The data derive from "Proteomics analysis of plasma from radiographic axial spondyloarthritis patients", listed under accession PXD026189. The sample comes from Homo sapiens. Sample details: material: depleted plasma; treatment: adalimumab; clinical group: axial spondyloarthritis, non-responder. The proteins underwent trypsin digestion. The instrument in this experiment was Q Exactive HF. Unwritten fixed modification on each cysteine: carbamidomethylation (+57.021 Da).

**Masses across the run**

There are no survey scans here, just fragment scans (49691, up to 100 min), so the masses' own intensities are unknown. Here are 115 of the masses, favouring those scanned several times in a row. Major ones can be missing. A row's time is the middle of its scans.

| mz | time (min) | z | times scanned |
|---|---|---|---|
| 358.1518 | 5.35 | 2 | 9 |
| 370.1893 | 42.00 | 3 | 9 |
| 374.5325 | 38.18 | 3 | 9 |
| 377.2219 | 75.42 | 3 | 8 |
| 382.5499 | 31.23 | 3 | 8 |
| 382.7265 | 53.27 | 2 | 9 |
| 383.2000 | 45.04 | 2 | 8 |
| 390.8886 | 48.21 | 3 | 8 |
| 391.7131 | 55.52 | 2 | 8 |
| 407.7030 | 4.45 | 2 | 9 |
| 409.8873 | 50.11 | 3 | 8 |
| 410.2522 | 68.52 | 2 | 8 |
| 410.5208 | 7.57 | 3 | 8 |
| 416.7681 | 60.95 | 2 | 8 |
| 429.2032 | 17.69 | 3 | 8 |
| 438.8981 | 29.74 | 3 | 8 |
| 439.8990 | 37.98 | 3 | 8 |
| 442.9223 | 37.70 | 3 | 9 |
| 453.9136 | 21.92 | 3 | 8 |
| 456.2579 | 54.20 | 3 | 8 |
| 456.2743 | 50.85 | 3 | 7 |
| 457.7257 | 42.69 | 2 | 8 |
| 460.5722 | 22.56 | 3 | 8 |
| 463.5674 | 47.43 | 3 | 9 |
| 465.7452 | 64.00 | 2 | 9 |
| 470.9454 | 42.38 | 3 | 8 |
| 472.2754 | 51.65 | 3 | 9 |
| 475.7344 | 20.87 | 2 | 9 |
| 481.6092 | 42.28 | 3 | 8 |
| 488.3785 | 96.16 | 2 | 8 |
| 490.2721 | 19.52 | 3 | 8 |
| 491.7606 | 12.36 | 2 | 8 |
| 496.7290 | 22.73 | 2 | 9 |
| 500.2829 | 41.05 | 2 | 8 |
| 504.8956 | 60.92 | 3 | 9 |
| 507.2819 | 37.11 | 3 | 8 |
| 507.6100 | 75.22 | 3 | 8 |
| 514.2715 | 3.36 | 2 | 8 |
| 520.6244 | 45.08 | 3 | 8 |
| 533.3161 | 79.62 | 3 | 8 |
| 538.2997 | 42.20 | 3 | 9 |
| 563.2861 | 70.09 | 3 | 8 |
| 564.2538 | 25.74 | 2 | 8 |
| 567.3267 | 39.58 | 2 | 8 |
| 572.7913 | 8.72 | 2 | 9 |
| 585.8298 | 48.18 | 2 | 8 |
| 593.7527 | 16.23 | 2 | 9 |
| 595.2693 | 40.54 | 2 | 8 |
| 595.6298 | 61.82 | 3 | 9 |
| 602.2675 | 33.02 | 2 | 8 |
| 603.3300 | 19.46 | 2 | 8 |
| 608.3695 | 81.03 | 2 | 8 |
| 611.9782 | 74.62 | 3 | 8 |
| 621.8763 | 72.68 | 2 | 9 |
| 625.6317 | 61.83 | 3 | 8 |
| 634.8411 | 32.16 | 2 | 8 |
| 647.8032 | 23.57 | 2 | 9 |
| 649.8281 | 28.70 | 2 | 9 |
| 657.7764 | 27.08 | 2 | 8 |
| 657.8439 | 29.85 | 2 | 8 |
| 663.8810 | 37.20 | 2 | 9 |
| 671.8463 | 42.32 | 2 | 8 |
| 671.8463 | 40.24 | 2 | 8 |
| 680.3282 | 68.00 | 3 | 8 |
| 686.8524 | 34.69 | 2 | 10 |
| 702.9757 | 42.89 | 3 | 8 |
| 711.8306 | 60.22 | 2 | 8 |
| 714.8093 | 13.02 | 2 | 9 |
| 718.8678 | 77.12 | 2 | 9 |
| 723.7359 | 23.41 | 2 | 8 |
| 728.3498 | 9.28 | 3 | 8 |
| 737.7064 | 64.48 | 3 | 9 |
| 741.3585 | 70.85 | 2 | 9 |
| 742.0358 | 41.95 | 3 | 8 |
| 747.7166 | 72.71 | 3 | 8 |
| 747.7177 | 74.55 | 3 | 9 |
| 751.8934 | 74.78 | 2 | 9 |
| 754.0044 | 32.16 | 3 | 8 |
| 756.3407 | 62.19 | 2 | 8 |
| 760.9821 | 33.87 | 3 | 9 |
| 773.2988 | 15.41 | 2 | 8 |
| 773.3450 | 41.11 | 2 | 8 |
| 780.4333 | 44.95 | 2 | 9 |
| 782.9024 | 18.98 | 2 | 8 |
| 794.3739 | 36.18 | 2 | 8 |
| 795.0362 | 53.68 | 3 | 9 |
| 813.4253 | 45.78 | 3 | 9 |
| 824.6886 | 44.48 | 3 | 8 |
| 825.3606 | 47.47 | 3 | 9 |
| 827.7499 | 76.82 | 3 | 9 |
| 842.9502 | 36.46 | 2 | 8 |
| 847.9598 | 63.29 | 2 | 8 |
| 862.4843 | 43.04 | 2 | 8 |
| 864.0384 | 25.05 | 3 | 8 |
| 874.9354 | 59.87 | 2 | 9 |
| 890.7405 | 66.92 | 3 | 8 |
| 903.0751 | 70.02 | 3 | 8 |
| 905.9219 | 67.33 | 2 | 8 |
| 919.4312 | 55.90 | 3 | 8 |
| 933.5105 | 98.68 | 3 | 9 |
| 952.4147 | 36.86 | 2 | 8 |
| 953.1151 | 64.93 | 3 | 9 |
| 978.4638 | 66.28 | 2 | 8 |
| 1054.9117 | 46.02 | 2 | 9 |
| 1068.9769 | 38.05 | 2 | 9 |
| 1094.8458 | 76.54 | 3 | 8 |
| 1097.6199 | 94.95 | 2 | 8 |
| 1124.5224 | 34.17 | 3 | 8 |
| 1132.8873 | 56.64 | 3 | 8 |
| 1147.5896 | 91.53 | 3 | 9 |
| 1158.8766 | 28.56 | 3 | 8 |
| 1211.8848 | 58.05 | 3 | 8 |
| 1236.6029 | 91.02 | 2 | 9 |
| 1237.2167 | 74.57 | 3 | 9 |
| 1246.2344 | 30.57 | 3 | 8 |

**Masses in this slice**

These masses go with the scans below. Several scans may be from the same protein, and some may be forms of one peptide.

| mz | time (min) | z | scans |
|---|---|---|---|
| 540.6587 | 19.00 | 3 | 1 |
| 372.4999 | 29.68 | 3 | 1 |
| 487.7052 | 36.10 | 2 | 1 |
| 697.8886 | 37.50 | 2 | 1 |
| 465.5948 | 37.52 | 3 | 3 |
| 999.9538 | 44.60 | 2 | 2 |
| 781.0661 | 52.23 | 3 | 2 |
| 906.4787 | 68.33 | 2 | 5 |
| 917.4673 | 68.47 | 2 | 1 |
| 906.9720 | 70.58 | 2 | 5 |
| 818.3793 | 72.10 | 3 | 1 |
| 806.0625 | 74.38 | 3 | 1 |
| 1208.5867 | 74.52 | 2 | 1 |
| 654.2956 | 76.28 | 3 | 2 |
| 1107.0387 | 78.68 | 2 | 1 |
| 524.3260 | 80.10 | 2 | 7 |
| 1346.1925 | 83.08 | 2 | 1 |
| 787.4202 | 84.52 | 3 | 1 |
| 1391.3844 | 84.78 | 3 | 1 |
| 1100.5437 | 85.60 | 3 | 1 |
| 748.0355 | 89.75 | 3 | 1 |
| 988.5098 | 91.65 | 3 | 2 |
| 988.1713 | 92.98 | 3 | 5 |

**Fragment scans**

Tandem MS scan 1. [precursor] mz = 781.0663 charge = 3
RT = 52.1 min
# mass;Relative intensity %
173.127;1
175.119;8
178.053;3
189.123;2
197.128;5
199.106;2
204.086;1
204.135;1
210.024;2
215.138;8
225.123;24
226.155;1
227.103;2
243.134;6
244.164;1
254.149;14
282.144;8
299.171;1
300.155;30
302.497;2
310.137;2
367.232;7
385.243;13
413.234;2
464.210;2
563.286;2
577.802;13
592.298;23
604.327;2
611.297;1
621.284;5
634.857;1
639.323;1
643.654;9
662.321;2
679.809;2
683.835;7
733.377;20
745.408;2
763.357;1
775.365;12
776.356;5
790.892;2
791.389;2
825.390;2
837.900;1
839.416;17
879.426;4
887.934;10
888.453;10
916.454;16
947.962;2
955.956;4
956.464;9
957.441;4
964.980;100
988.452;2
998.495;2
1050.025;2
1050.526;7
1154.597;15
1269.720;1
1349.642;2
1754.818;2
Candidate: Q(+0.98)LGLPGPPDVPDHAAYHPFRR, very high, 99%
Peak assignments:
y1: 175.119
int(VP): 197.128
a2: 215.138
b2-H2O: 225.123
b2: 243.134
b3-H2O: 282.144
b3: 300.155
int(PGPPDV): 563.286
y9^2+: 577.802
int(PPDVPD): 621.284
y11^2+: 683.835
y12^2+: 733.377
y13^2+: 790.892
y13^2+ M+1: 791.389
y14^2+: 839.416
y15-NH3^2+: 879.426
y15^2+: 887.934
y16^2+: 916.454
y17-NH3^2+: 956.464
y17^2+: 964.980
y19^2+: 1050.025
y9: 1154.597
y11-NH3: 1349.642

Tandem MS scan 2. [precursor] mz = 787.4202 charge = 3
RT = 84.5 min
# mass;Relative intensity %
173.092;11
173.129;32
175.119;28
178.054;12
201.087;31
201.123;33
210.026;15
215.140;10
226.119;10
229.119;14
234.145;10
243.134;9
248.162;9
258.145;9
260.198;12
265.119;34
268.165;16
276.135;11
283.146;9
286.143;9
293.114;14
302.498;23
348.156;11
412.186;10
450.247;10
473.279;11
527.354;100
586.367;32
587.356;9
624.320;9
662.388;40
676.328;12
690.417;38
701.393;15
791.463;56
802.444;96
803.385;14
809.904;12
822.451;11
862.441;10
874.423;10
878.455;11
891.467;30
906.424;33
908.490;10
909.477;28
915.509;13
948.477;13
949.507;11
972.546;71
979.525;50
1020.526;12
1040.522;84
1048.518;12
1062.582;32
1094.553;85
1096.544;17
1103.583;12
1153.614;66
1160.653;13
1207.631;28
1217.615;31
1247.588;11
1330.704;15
Candidate: KAFITNFSMIIDGMTYPGIIK, very high, 99%
Peak assignments:
y2: 260.198
int(PGI): 268.165
y5: 527.354
y6: 690.417
y7: 791.463
b7: 822.451
b8-H2O: 891.467
b8: 909.477
y9: 979.525
b9: 1040.522
y10: 1094.553
b10: 1153.614
y11: 1207.631
Further peaks fit a co-eluting peptide: AEFQDALEKLNMGITDLQGLR (3+, m/z 788.07): y1 175.119, b2 201.087, b3 348.156, y4 473.279, y5 586.367, y6 701.393, y7 802.444, y9 972.546, y10 1103.583, y12 1330.704

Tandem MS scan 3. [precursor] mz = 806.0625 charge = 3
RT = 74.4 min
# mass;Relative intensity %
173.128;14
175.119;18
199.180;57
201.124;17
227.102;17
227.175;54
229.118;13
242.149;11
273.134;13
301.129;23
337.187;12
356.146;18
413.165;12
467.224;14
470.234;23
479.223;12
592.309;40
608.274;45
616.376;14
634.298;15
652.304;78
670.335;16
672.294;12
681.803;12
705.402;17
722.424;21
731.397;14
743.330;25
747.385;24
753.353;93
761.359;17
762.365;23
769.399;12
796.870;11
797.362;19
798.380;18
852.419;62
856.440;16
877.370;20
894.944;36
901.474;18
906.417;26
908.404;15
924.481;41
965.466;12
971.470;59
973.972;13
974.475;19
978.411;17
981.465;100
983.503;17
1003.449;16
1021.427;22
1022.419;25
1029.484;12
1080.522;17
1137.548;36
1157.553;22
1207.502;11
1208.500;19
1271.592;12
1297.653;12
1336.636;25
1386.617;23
Candidate: QGPVNLLSDPEQGVEVTGQYER as its M+1 isotope, moderate, 70%; else QGPVNLLSDPEQ(+0.98)GVEVTGQYER, very low, 15%
Peak assignments (first sequence):
y1: 175.119
y3: 467.224
b5-NH3: 479.223
b6-NH3: 592.309
y5-H2O: 634.298
y5: 652.304
b7-NH3: 705.402
b7: 722.424
y6: 753.353
y7: 852.419
b9: 924.481
y8: 981.465
y9: 1080.522
y10: 1137.548

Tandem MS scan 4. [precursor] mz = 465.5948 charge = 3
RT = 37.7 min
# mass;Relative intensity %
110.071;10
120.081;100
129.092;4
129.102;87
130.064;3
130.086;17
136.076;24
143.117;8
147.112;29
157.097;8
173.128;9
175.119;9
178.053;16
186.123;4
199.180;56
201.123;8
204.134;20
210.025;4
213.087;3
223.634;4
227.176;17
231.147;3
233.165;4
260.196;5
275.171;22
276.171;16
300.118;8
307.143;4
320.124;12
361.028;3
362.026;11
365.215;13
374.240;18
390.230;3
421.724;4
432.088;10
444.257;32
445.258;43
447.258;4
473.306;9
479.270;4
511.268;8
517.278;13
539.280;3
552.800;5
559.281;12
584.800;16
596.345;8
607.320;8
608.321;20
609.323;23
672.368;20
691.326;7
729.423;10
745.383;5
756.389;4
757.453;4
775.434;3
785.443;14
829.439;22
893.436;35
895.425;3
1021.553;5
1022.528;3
Candidate: LLFKGSEM(+15.99)VVAGK, very high, 99%
Peak assignments:
F immonium: 120.081
y1-H2O: 129.102
y1-NH3: 130.086
y1: 147.112
y2-H2O: 186.123
a2: 199.180
y2: 204.134
b2: 227.176
y3: 275.171
b3: 374.240
y5: 473.306
b9^2+: 511.268
y11^2+: 584.800
b7: 775.434
y9-CH4SO: 829.439
y9: 893.436

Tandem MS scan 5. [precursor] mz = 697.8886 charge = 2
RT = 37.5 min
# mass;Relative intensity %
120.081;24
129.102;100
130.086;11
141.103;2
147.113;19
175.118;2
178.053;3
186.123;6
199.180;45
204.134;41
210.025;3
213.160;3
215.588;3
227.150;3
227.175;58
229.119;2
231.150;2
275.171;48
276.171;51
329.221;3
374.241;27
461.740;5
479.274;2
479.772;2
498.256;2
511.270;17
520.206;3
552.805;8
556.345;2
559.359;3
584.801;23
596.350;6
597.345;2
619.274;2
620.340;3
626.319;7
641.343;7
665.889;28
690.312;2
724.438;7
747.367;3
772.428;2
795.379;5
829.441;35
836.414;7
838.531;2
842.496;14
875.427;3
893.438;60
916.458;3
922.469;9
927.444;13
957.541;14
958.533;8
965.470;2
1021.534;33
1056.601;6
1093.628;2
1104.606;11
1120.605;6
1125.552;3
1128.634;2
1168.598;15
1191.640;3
The same neutral mass as scan 4, at another charge and at about the same time. Recurring here: scan 4's b2, b3, b9^2+, y1, y2, y3, y9 and y11^2+.
Candidate: LLFKGSEM(+15.99)VVAGK, very high, 99%
Peak assignments:
F immonium: 120.081
y1-H2O: 129.102
y1-NH3: 130.086
y1: 147.113
y2-H2O: 186.123
a2: 199.180
y2: 204.134
b2: 227.175
y3: 275.171
int(FK): 276.171
b3: 374.241
b8^2+: 461.740
b9^2+: 511.270
y11-CH4SO^2+: 552.805
y6-CH4SO: 556.345
b5: 559.359
y11^2+: 584.801
y6: 620.340
y12^2+: 641.343
precursor-CH4SO^2+: 665.889
y9-CH4SO: 829.441
y8: 836.414
y9-H2O: 875.427
y9: 893.438
b8: 922.469
b9-CH4SO: 957.541
b9: 1021.534
b10-CH4SO: 1056.601
y11-CH4SO: 1104.606
b10: 1120.605
y11: 1168.598
b11: 1191.640

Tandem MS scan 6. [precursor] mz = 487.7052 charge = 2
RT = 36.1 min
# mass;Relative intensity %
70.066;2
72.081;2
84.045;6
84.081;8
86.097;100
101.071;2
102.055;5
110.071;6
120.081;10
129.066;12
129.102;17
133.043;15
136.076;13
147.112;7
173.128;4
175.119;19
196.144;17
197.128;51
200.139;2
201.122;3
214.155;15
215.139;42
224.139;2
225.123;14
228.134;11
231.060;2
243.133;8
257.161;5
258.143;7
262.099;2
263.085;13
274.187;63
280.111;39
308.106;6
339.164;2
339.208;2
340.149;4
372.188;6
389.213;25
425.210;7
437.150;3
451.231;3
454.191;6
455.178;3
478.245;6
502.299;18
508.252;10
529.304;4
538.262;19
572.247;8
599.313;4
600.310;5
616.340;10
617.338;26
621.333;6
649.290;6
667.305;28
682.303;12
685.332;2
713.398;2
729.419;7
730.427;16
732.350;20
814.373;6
Candidate: CFESFER, very high, 99%
Peak assignments:
E-H2O immonium: 84.045
E immonium: 102.055
F immonium: 120.081
a1: 133.043
y1: 175.119
a2: 280.111
b2: 308.106
b3: 437.150
y3: 451.231
y4: 538.262
y5-H2O: 649.290
y5: 667.305
y6: 814.373

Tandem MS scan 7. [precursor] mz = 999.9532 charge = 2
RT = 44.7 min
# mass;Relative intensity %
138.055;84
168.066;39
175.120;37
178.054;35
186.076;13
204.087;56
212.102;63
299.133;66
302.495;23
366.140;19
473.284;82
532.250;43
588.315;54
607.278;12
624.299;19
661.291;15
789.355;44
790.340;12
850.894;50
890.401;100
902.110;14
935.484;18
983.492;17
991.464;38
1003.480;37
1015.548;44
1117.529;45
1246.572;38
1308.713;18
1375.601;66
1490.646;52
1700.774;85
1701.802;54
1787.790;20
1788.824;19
Candidate: PNSPLDEENLTQENQDR, very high, 99%
Peak assignments:
y1: 175.120
b2: 212.102
b3: 299.133
y4: 532.250
b6-NH3: 607.278
b6: 624.299
y5: 661.291
y6: 789.355
y14^2+: 850.894
y7: 890.401
y8: 1003.480
y9: 1117.529
y10: 1246.572
y11: 1375.601
y12: 1490.646
y14: 1700.774
y15: 1787.790

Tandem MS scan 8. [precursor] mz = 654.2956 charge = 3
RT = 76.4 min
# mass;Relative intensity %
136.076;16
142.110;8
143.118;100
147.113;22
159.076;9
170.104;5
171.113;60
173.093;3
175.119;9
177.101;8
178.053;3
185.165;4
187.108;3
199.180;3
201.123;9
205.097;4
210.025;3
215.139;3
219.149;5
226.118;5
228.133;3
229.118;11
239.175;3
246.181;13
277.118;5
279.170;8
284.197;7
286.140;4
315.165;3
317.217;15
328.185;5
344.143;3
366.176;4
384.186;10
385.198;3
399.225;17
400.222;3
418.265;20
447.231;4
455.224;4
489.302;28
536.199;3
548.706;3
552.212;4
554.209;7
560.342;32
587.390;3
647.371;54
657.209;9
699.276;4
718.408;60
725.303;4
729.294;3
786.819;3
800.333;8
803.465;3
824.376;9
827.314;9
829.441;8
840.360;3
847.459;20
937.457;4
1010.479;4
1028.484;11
Candidate: AVLDVFEEGTEASAATAVK with an iron(III) ion in place of three protons (+52.911 Da) (unlocalised), high, 90%
Peak assignments:
a2: 143.118
y1: 147.113
int(GT): 159.076
b2: 171.113
int(AT): 173.093
y4-NH3^2+: 201.123
y2: 246.181
int(FE): 277.118
b3: 284.197
int(AATA): 315.165
y3: 317.217
y4: 418.265
y5: 489.302
y6: 560.342
y7: 647.371
y8: 718.408
b7: 827.314
y9-H2O: 829.441

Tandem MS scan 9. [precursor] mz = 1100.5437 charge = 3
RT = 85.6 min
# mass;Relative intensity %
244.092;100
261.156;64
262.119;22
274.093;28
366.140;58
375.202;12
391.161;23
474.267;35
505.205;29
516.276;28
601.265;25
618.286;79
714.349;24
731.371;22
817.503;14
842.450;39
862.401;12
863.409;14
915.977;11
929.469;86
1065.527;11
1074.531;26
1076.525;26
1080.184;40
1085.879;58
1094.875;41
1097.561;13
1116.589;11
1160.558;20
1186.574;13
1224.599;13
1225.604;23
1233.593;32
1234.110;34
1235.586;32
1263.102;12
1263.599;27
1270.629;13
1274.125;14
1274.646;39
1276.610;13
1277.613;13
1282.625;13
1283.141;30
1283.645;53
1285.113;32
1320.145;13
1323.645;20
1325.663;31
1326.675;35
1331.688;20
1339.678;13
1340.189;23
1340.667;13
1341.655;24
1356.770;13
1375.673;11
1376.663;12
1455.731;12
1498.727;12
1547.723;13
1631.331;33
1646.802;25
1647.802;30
Candidate: DQFNLIVFSTEATQWRPSLVPASAENVNK with a potassium ion in place of a proton (+37.956 Da) (unlocalised), low, 40%
Peak assignments:
b2: 244.092
y2: 261.156
int(FNL): 375.202
b3: 391.161
y4: 474.267
b4: 505.205
b5-NH3: 601.265
b5: 618.286
b6-NH3: 714.349
b6: 731.371
y9: 929.469
precursor-NH3^3+: 1094.875
b21-H2O^2+: 1225.604
y22^2+: 1235.586
y23-NH3^2+: 1276.610
y23^2+: 1285.113
y24^2+: 1341.655

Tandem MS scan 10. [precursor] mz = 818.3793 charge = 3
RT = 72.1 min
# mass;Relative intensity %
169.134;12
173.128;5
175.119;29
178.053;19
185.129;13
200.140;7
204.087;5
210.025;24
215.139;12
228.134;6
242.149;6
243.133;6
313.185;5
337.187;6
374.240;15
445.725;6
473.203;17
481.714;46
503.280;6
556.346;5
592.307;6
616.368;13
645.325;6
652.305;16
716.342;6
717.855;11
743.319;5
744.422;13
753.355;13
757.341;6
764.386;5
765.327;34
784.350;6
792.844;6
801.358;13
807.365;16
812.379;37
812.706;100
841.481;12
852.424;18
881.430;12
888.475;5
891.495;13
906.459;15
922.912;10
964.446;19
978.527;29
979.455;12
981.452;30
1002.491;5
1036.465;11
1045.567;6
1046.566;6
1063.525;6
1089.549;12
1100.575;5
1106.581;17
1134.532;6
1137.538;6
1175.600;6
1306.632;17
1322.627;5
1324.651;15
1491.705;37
Candidate: QGPVNLLSDPEQGVEVTGQYER, carrying a calcium ion in place of two protons (+37.947 Da) at an undetermined site, high, 90%
Peak assignments:
y1: 175.119
b6-NH3: 592.307
y5: 652.305
y6: 753.355
precursor-H2O^3+: 812.379
precursor-NH3^3+: 812.706
y7: 852.424
y16^2+: 922.912
y8-NH3: 964.446
y17^2+: 979.455
y8: 981.452
y18^2+: 1036.465
y9-NH3: 1063.525
y20^2+: 1134.532
y10: 1137.538
y13: 1491.705

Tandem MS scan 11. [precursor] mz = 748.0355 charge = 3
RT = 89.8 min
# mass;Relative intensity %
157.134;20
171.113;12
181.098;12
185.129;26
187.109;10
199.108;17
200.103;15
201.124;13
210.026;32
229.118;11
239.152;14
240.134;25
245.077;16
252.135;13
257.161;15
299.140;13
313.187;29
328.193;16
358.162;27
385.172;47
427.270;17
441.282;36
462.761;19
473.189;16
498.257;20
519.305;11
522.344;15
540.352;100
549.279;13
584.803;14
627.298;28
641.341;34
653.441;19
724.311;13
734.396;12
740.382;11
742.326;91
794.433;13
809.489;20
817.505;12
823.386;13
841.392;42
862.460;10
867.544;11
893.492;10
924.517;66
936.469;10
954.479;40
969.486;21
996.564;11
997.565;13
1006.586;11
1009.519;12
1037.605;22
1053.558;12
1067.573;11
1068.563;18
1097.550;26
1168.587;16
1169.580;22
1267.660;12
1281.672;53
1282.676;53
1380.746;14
Candidate: none found

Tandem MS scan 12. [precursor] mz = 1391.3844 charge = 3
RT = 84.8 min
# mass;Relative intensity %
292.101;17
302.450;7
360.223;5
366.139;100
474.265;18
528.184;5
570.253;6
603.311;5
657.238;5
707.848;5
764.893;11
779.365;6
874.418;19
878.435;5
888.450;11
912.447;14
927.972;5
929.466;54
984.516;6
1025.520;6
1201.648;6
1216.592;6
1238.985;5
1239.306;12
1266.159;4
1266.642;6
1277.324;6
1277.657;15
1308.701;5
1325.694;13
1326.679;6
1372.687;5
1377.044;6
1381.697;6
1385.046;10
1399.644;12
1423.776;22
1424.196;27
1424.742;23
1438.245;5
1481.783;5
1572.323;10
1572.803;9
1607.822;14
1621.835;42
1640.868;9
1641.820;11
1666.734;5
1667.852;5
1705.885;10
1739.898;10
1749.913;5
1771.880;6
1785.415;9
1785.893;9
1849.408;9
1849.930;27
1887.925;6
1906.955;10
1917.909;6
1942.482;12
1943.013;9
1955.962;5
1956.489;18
Candidate: ILDDLSPRDQ(+0.98)FNLIVFSTEATQWRPSLVPASAENVNK, very low, 25%; else ILDDLSPRDQFNLIVFSTEATQ(+0.98)WRPSLVPASAENVNK, very low, 20%; else ILDDLSPRDQFN(+0.98)LIVFSTEATQWRPSLVPASAENVNK, very low, 15%; else ILDDLSPRDQFNLIVFSTEATQWRPSLVPASAENVNK as its M+1 isotope, very low, 5%
Peak assignments (first sequence):
y3: 360.223
y4: 474.265
int(PASAEN): 570.253
y5: 603.311
b13^2+: 764.893
y9-NH3: 912.447
y9: 929.466
y18^2+: 984.516
b9: 1025.520
y22^2+: 1216.592
y23^2+: 1266.159
y13-NH3: 1308.701
y13: 1325.694
b24^2+: 1424.196
y14: 1481.783
b27^2+: 1572.803
b14: 1641.820
b31^2+: 1749.913
b32^2+: 1785.415
b33^2+: 1849.930
b34^2+: 1906.955
b35^2+: 1956.489

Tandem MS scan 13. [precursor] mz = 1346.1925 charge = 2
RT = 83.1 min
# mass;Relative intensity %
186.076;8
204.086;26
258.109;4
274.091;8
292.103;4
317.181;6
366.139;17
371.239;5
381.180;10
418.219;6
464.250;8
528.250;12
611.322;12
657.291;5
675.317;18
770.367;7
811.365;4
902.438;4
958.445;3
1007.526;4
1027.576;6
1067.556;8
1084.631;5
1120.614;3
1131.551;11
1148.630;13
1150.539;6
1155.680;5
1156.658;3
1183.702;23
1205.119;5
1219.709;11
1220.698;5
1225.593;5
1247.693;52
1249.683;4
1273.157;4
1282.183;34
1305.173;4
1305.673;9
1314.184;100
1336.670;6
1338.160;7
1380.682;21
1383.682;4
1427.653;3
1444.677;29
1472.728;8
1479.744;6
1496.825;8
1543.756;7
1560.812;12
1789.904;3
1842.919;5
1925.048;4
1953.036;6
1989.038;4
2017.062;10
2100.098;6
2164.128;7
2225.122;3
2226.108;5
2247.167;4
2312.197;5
Candidate: FNRPFLM(+15.99)IIVPTDTQNIFFM(+15.99)SK, high, 90%
Peak assignments:
y3-CH4SO: 317.181
y3: 381.180
b3: 418.219
y4-CH4SO: 464.250
y4: 528.250
y5-CH4SO: 611.322
y5: 675.317
y7: 902.438
y9-CH4SO: 1067.556
b9-CH4SO: 1084.631
y9: 1131.551
b9: 1148.630
b10-CH4SO: 1183.702
a10: 1219.709
b10: 1247.693
precursor-CH4SO^2+: 1314.184
y12-CH4SO: 1380.682
y12-NH3: 1427.653
y12: 1444.677
y13-CH4SO: 1479.744
b13-CH4SO: 1496.825
y13: 1543.756
b13: 1560.812
b15: 1789.904
b17: 2017.062
b18: 2164.128

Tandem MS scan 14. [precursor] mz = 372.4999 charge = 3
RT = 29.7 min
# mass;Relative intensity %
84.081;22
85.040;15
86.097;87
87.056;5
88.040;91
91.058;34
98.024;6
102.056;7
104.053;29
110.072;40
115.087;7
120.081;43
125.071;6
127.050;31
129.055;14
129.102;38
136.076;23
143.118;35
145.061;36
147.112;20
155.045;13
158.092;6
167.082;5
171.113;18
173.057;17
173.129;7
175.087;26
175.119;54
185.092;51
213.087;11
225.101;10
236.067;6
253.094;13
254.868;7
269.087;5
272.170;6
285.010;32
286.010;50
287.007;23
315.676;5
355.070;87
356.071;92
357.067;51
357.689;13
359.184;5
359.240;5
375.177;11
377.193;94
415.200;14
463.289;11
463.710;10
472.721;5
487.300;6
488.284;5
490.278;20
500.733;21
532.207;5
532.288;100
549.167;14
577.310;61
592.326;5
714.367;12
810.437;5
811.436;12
Candidate: DGNDHSLW(+15.99)R, high, 90%
Peak assignments:
L/I immonium: 86.097
N immonium: 87.056
a1: 88.040
H immonium: 110.072
a2: 145.061
b2-H2O: 155.045
y1-NH3: 158.092
b2: 173.057
y1: 175.119
b3-H2O: 269.087
y5^2+: 357.689
y2-H2O: 359.184
y2: 377.193
y6^2+: 415.200
y7-NH3^2+: 463.710
y3: 490.278
y8^2+: 500.733
y4: 577.310
y5: 714.367

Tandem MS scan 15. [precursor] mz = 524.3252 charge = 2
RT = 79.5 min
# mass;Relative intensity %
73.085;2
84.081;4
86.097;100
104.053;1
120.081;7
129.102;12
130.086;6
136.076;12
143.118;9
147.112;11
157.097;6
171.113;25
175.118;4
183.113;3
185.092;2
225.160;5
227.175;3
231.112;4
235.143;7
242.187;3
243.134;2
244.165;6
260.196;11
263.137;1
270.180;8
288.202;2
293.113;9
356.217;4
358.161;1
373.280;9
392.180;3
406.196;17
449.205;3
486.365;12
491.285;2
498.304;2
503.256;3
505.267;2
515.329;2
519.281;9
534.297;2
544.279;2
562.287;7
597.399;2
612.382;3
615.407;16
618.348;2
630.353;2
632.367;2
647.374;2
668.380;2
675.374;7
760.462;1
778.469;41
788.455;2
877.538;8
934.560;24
Candidate: LGVYELLLK, very high, 99%
Peak assignments:
K-NH3 immonium: 84.081
L/I immonium: 86.097
y1-H2O: 129.102
y1-NH3: 130.086
Y immonium: 136.076
a2: 143.118
y1: 147.112
int(GV): 157.097
b2: 171.113
int(LL): 227.175
int(VY-CO): 235.143
a3: 242.187
int(EL): 243.134
y2: 260.196
int(VY): 263.137
b3: 270.180
int(YE): 293.113
int(ELL): 356.217
y3: 373.280
int(VYE): 392.180
int(YEL): 406.196
int(GVYE): 449.205
y4: 486.365
int(VYEL): 505.267
int(YELL): 519.281
b5-H2O: 544.279
b5: 562.287
y5-H2O: 597.399
y5: 615.407
a6: 647.374
b6: 675.374
y6-H2O: 760.462
y6: 778.469
b7: 788.455
y7: 877.538
y8: 934.560

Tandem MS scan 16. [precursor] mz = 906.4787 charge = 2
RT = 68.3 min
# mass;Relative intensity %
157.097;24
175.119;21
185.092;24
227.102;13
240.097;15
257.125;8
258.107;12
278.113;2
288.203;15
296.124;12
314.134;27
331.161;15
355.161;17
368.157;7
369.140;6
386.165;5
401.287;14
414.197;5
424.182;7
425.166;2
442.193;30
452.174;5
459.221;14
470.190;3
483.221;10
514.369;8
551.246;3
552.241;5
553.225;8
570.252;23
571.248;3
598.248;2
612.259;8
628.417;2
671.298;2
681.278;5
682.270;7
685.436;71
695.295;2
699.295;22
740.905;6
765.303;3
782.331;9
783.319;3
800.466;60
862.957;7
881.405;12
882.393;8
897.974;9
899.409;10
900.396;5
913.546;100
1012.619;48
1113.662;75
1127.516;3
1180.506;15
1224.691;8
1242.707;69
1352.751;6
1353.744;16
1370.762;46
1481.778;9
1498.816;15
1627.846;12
Candidate: SPEQQETVLDGNLIIR, very high, 99%
Peak assignments:
a2: 157.097
y1: 175.119
b2: 185.092
int(PE): 227.102
int(EQ-H2O): 240.097
int(QQ): 257.125
int(EQ): 258.107
y2: 288.203
b3-H2O: 296.124
b3: 314.134
int(PEQ): 355.161
int(EQQ-H2O): 368.157
int(EQQ): 386.165
y3: 401.287
a4: 414.197
b4-H2O: 424.182
b4-NH3: 425.166
b4: 442.193
int(PEQQ): 483.221
y4: 514.369
b5-H2O: 552.241
b5-NH3: 553.225
b5: 570.252
int(PEQQE): 612.259
y5: 628.417
a6: 671.298
b6-H2O: 681.278
b6-NH3: 682.270
y6: 685.436
b6: 699.295
y13-H2O^2+: 740.905
b7-H2O: 782.331
b7-NH3: 783.319
y7: 800.466
y15^2+: 862.957
b8-H2O: 881.405
b8: 899.409
y8: 913.546
y9: 1012.619
y10: 1113.662
b10: 1127.516
y11-H2O: 1224.691
y11: 1242.707
y12-H2O: 1352.751
y12-NH3: 1353.744
y12: 1370.762
y13: 1498.816

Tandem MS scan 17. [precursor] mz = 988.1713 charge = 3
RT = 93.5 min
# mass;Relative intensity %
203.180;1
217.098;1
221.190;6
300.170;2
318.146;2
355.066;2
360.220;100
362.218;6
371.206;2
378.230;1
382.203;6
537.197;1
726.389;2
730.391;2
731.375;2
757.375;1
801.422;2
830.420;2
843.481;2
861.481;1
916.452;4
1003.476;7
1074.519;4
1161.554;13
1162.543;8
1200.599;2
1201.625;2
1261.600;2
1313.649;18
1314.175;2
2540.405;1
Candidate: LWAYLTIQQLLEQ(+0.98)TVSASDADQQALR, very low, 15%; else LWAYLTIQQ(+0.98)LLEQTVSASDADQQALR, very low, 15%; else LWAYLTIQ(+0.98)QLLEQTVSASDADQQALR, very low, 10%
Peak assignments (first sequence):
b2: 300.170
b3: 371.206
y6: 730.391
y7: 801.422
b7-H2O: 843.481
b7: 861.481
y8: 916.452
y9: 1003.476
y10: 1074.519
y11: 1161.554

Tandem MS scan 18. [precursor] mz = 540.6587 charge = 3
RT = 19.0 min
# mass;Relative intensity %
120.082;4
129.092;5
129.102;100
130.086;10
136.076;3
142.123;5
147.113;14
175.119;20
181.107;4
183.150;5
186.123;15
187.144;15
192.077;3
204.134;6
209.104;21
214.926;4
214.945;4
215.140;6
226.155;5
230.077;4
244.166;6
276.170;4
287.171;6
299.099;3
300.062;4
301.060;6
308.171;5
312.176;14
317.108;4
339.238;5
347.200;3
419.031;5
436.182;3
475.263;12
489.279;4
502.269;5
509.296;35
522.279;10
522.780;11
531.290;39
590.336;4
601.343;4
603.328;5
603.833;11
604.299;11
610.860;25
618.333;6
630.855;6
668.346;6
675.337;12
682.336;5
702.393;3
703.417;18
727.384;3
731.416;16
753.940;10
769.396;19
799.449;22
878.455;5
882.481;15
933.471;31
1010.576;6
Candidate: ITGKPIKLTQVEHR, very high, 99%
Peak assignments:
y1: 175.119
a2: 187.144
b2: 215.140
a3: 244.166
int(TGK): 287.171
y2: 312.176
int(KPI): 339.238
y4-H2O: 522.279
y10^2+: 610.860
y5: 668.346
y12^2+: 703.417
y13^2+: 753.940
y6: 769.396
y7: 882.481
y8: 1010.576

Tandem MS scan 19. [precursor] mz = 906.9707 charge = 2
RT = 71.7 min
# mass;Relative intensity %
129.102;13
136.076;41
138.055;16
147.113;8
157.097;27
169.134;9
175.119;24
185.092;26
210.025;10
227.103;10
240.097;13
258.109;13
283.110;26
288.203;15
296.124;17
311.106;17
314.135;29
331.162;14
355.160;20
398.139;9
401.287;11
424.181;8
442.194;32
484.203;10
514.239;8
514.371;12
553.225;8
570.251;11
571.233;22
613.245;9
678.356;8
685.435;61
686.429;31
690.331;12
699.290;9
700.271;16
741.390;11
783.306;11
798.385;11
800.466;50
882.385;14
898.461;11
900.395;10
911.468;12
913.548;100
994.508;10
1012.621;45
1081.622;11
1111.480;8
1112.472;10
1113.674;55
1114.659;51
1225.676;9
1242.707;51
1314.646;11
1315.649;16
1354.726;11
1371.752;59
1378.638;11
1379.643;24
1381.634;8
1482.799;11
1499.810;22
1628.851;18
Against scan 16, this peptide measures about 0.98 Da heavier. Shared peaks include that scan's y3, y4, y6, y7, y8, y9, y10 and y11. Shifted by that mass: scan 16's b5 to 571.233, b8 to 900.395, y12 to 1371.752, y13 to 1499.810.
Candidate: SPEQQ(+0.98)ETVLDGNLIIR, very high, 99%
Peak assignments:
a2: 157.097
y1: 175.119
b2: 185.092
int(PE): 227.103
int(EQ-H2O): 240.097
int(EQ): 258.109
y2: 288.203
b3-H2O: 296.124
b3: 314.135
int(PEQ): 355.160
y3: 401.287
b4-H2O: 424.181
b4: 442.194
int(PEQQ(+0.98)): 484.203
y4: 514.371
b5-H2O: 553.225
b5: 571.233
int(PEQQ(+0.98)E): 613.245
y6: 685.435
y7: 800.466
b8-H2O: 882.385
precursor-NH3^2+: 898.461
b8: 900.395
y8: 913.548
y9: 1012.621
b10-NH3: 1111.480
y10: 1113.674
y11-NH3: 1225.676
y11: 1242.707
y12-NH3: 1354.726
y12: 1371.752
y13: 1499.810
y14: 1628.851

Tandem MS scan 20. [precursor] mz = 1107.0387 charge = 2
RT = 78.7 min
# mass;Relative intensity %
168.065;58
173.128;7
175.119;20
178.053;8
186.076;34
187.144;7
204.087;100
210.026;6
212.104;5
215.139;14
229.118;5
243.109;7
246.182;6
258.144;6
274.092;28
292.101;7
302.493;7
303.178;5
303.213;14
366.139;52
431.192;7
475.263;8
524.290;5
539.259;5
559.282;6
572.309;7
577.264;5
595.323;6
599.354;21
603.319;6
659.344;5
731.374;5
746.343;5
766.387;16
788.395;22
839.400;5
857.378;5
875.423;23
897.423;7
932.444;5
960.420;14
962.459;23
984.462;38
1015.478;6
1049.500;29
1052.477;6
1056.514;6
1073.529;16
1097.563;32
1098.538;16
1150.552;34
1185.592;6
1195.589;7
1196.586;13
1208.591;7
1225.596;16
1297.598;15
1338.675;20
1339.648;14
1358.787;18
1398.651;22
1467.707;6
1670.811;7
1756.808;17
Candidate: TLNQSSDELQLSMGNAMFVK, high, 90%
Peak assignments:
a2: 187.144
b2: 215.139
int(GNA): 243.109
y2: 246.182
y4: 524.290
y5: 595.323
b7: 746.343
y7: 766.387
b8-H2O: 857.378
y8: 897.423
y9: 984.462
y19^2+: 1056.514
y10: 1097.563
precursor-NH3^2+: 1098.538
y11-NH3: 1208.591
y11: 1225.596
y12: 1338.675
y13: 1467.707
y16: 1756.808

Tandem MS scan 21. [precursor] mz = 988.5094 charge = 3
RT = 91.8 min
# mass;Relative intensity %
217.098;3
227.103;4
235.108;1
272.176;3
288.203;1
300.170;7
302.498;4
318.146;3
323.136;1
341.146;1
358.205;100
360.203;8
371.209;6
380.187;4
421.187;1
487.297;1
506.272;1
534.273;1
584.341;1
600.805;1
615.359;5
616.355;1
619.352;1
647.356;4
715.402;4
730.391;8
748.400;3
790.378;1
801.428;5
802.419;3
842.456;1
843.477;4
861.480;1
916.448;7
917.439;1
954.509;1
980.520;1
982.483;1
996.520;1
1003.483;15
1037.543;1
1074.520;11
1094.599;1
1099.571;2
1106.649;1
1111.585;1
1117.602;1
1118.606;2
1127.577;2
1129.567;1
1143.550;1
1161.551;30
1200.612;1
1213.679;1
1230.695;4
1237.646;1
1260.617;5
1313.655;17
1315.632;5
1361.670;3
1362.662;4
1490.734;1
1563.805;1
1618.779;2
Candidate: LWAYLTIQQLLEQ(+0.98)TVSASDADQQALR as its M+1 isotope, high, 85%; else LWAYLTIQ(+0.98)QLLEQTVSASDADQQALR as its M+1 isotope, very low, 5%
Peak assignments (first sequence):
int(AY): 235.108
a2: 272.176
y2: 288.203
b2: 300.170
b3: 371.209
int(WAY): 421.187
y4: 487.297
b4: 534.273
y5: 615.359
b5: 647.356
y6: 730.391
b6: 748.400
y7: 801.428
b7-H2O: 843.477
b7: 861.480
y8: 916.448
y9: 1003.483
y10: 1074.520
b9: 1117.602
b9 M+1: 1118.606
y11-H2O: 1143.550
y11: 1161.551
b10-NH3: 1213.679
b10: 1230.695
y12: 1260.617
y13: 1361.670
y13 M+1: 1362.662
y14: 1490.734

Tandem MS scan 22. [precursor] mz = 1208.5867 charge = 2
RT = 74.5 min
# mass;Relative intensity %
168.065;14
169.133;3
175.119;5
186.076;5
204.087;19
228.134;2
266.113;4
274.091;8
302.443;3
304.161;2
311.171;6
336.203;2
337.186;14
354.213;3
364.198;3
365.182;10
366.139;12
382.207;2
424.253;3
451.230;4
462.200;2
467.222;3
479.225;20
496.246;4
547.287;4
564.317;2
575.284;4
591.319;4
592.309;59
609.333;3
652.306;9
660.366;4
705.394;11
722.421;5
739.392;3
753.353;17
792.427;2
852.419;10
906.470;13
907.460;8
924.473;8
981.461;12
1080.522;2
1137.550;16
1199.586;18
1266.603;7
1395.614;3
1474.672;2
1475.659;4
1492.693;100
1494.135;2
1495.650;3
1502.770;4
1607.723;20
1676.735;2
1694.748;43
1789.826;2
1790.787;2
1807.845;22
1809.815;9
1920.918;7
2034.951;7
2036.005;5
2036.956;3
Compared with scan 10, the neutral mass is about 36.96 Da lighter. Recurring here: scan 10's y1, y5, y6, y7, y8 and y10.
Candidate: QGPVNLLSDPEQ(+0.98)GVEVTGQYER, very high, 99%
Peak assignments:
y1: 175.119
int(NL): 228.134
b3-NH3: 266.113
y2: 304.161
int(PVN): 311.171
a4: 354.213
b4-H2O: 364.198
b4-NH3: 365.182
b4: 382.207
int(PVNL): 424.253
y3: 467.222
b5-NH3: 479.225
b5: 496.246
b6-H2O: 591.319
b6-NH3: 592.309
b6: 609.333
y5: 652.306
b7-NH3: 705.394
b7: 722.421
y6: 753.353
b8-NH3: 792.427
y7: 852.419
b9-H2O: 906.470
b9-NH3: 907.460
b9: 924.473
y8: 981.461
y9: 1080.522
y10: 1137.550
precursor-H2O^2+: 1199.586
y11: 1266.603
y12: 1395.614
y13-H2O: 1474.672
y13-NH3: 1475.659
y13: 1492.693
y14: 1607.723
y15-H2O: 1676.735
y15: 1694.748
y16-H2O: 1789.826
y16-NH3: 1790.787
y16: 1807.845
y17: 1920.918
y18: 2034.951

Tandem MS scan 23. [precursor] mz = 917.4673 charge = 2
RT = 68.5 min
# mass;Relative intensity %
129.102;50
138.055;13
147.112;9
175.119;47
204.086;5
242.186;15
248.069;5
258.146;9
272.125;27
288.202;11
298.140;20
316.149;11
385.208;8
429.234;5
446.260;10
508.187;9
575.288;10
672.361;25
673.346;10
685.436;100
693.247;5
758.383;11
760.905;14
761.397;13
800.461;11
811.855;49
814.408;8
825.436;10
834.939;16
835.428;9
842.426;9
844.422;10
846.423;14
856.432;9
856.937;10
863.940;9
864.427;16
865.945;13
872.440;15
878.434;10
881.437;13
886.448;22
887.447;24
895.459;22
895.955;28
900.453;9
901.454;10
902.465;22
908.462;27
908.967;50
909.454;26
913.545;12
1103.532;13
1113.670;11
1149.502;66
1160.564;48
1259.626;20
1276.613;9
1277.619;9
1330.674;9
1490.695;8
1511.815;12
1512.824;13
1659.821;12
Compared with scan 16, the neutral mass is about 21.98 Da heavier. The peaks in common include scan 16's y1, y2, y6, y7, y8 and y10. Shifted by that mass: that scan's b10 to 1149.502.
Candidate: SPEQQETVLDGNLIIR plus a sodium ion in place of a proton (+21.982 Da), site not determined, high, 90%
Peak assignments:
y1: 175.119
y2: 288.202
int(VLDG): 385.208
int(TVLD): 429.234
y6: 685.436
y13^2+: 760.905
y7: 800.461
precursor-H2O^2+: 908.462
precursor-H2O^2+ M+1: 908.967
y8: 913.545
y10: 1113.670
b10: 1149.502
b15: 1659.821

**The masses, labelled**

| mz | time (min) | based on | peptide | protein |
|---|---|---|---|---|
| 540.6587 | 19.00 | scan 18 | ITGKPIKLTQVEHR | SERPINF1 |
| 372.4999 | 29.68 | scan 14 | DGNDHSLW(+15.99)R | C2 |
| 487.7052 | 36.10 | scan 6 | CFESFER | PRG4 |
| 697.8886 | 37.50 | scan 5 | LLFKGSEM(+15.99)VVAGK | ITIH4 |
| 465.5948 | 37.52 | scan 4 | LLFKGSEM(+15.99)VVAGK | ITIH4 |
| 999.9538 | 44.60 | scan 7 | PNSPLDEENLTQENQDR | SERPINA3 |
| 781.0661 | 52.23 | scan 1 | Q(+0.98)LGLPGPPDVPDHAAYHPFRR | ITIH4 |
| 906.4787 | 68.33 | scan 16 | SPEQQETVLDGNLIIR | ITIH4 |
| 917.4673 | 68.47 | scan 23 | SPEQQETVLDGNLIIR plus a sodium ion in place of a proton (+21.982 Da), site not determined | ITIH4 |
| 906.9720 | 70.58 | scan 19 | SPEQQ(+0.98)ETVLDGNLIIR | ITIH4 |
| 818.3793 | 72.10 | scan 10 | QGPVNLLSDPEQGVEVTGQYER + a calcium ion in place of two protons (+37.947 Da) (site open) | ITIH4 |
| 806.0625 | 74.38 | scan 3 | QGPVNLLSDPEQGVEVTGQYER as its M+1 isotope (uncertain) | ITIH4 |
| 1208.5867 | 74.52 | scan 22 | QGPVNLLSDPEQ(+0.98)GVEVTGQYER | ITIH4 |
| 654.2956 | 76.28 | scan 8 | AVLDVFEEGTEASAATAVK and an iron(III) ion in place of three protons (+52.911 Da), position not fixed by the fragments | SERPINA3 |
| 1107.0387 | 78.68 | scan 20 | TLNQSSDELQLSMGNAMFVK | SERPINA3 |
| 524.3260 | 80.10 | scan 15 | LGVYELLLK | ITIH4 |
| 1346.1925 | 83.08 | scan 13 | FNRPFLM(+15.99)IIVPTDTQNIFFM(+15.99)SK | SERPINA3 |
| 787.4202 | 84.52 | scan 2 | KAFITNFSMIIDGMTYPGIIK | ITIH4 |
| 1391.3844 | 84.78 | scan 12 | ILDDLSPRDQ(+0.98)FNLIVFSTEATQWRPSLVPASAENVNK (only a guess) | ITIH4, if the peptide is right |
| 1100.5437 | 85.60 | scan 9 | DQFNLIVFSTEATQWRPSLVPASAENVNK and a potassium ion in place of a proton (+37.956 Da), position not fixed by the fragments (only a guess) | ITIH4, if the peptide is right |
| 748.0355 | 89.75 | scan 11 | unknown | - |
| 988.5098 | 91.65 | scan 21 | LWAYLTIQQLLEQ(+0.98)TVSASDADQQALR as its M+1 isotope | ITIH4 |
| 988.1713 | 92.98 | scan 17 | LWAYLTIQQLLEQ(+0.98)TVSASDADQQALR (only a guess) | ITIH4, if the peptide is right |

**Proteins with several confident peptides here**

- Scans 1, 2, 3, 4, 5, 10, 15, 16, 19, 21, 22 and 23: 7 peptides of Inter-alpha-trypsin inhibitor heavy chain H4 (ITIH4, Q14624). These scans cover residues 76-96, 154-162, 225-240, 484-496, 547-572, 669-689 and 754-775 of its 930 residues. Scans 9, 12 and 17 may belong here too.
- Scans 7, 8, 13 and 20: 4 peptides of Alpha-1-antichymotrypsin (SERPINA3, P01011). These scans cover residues 25-41, 125-144, 361-379 and 395-416 of its 423 residues.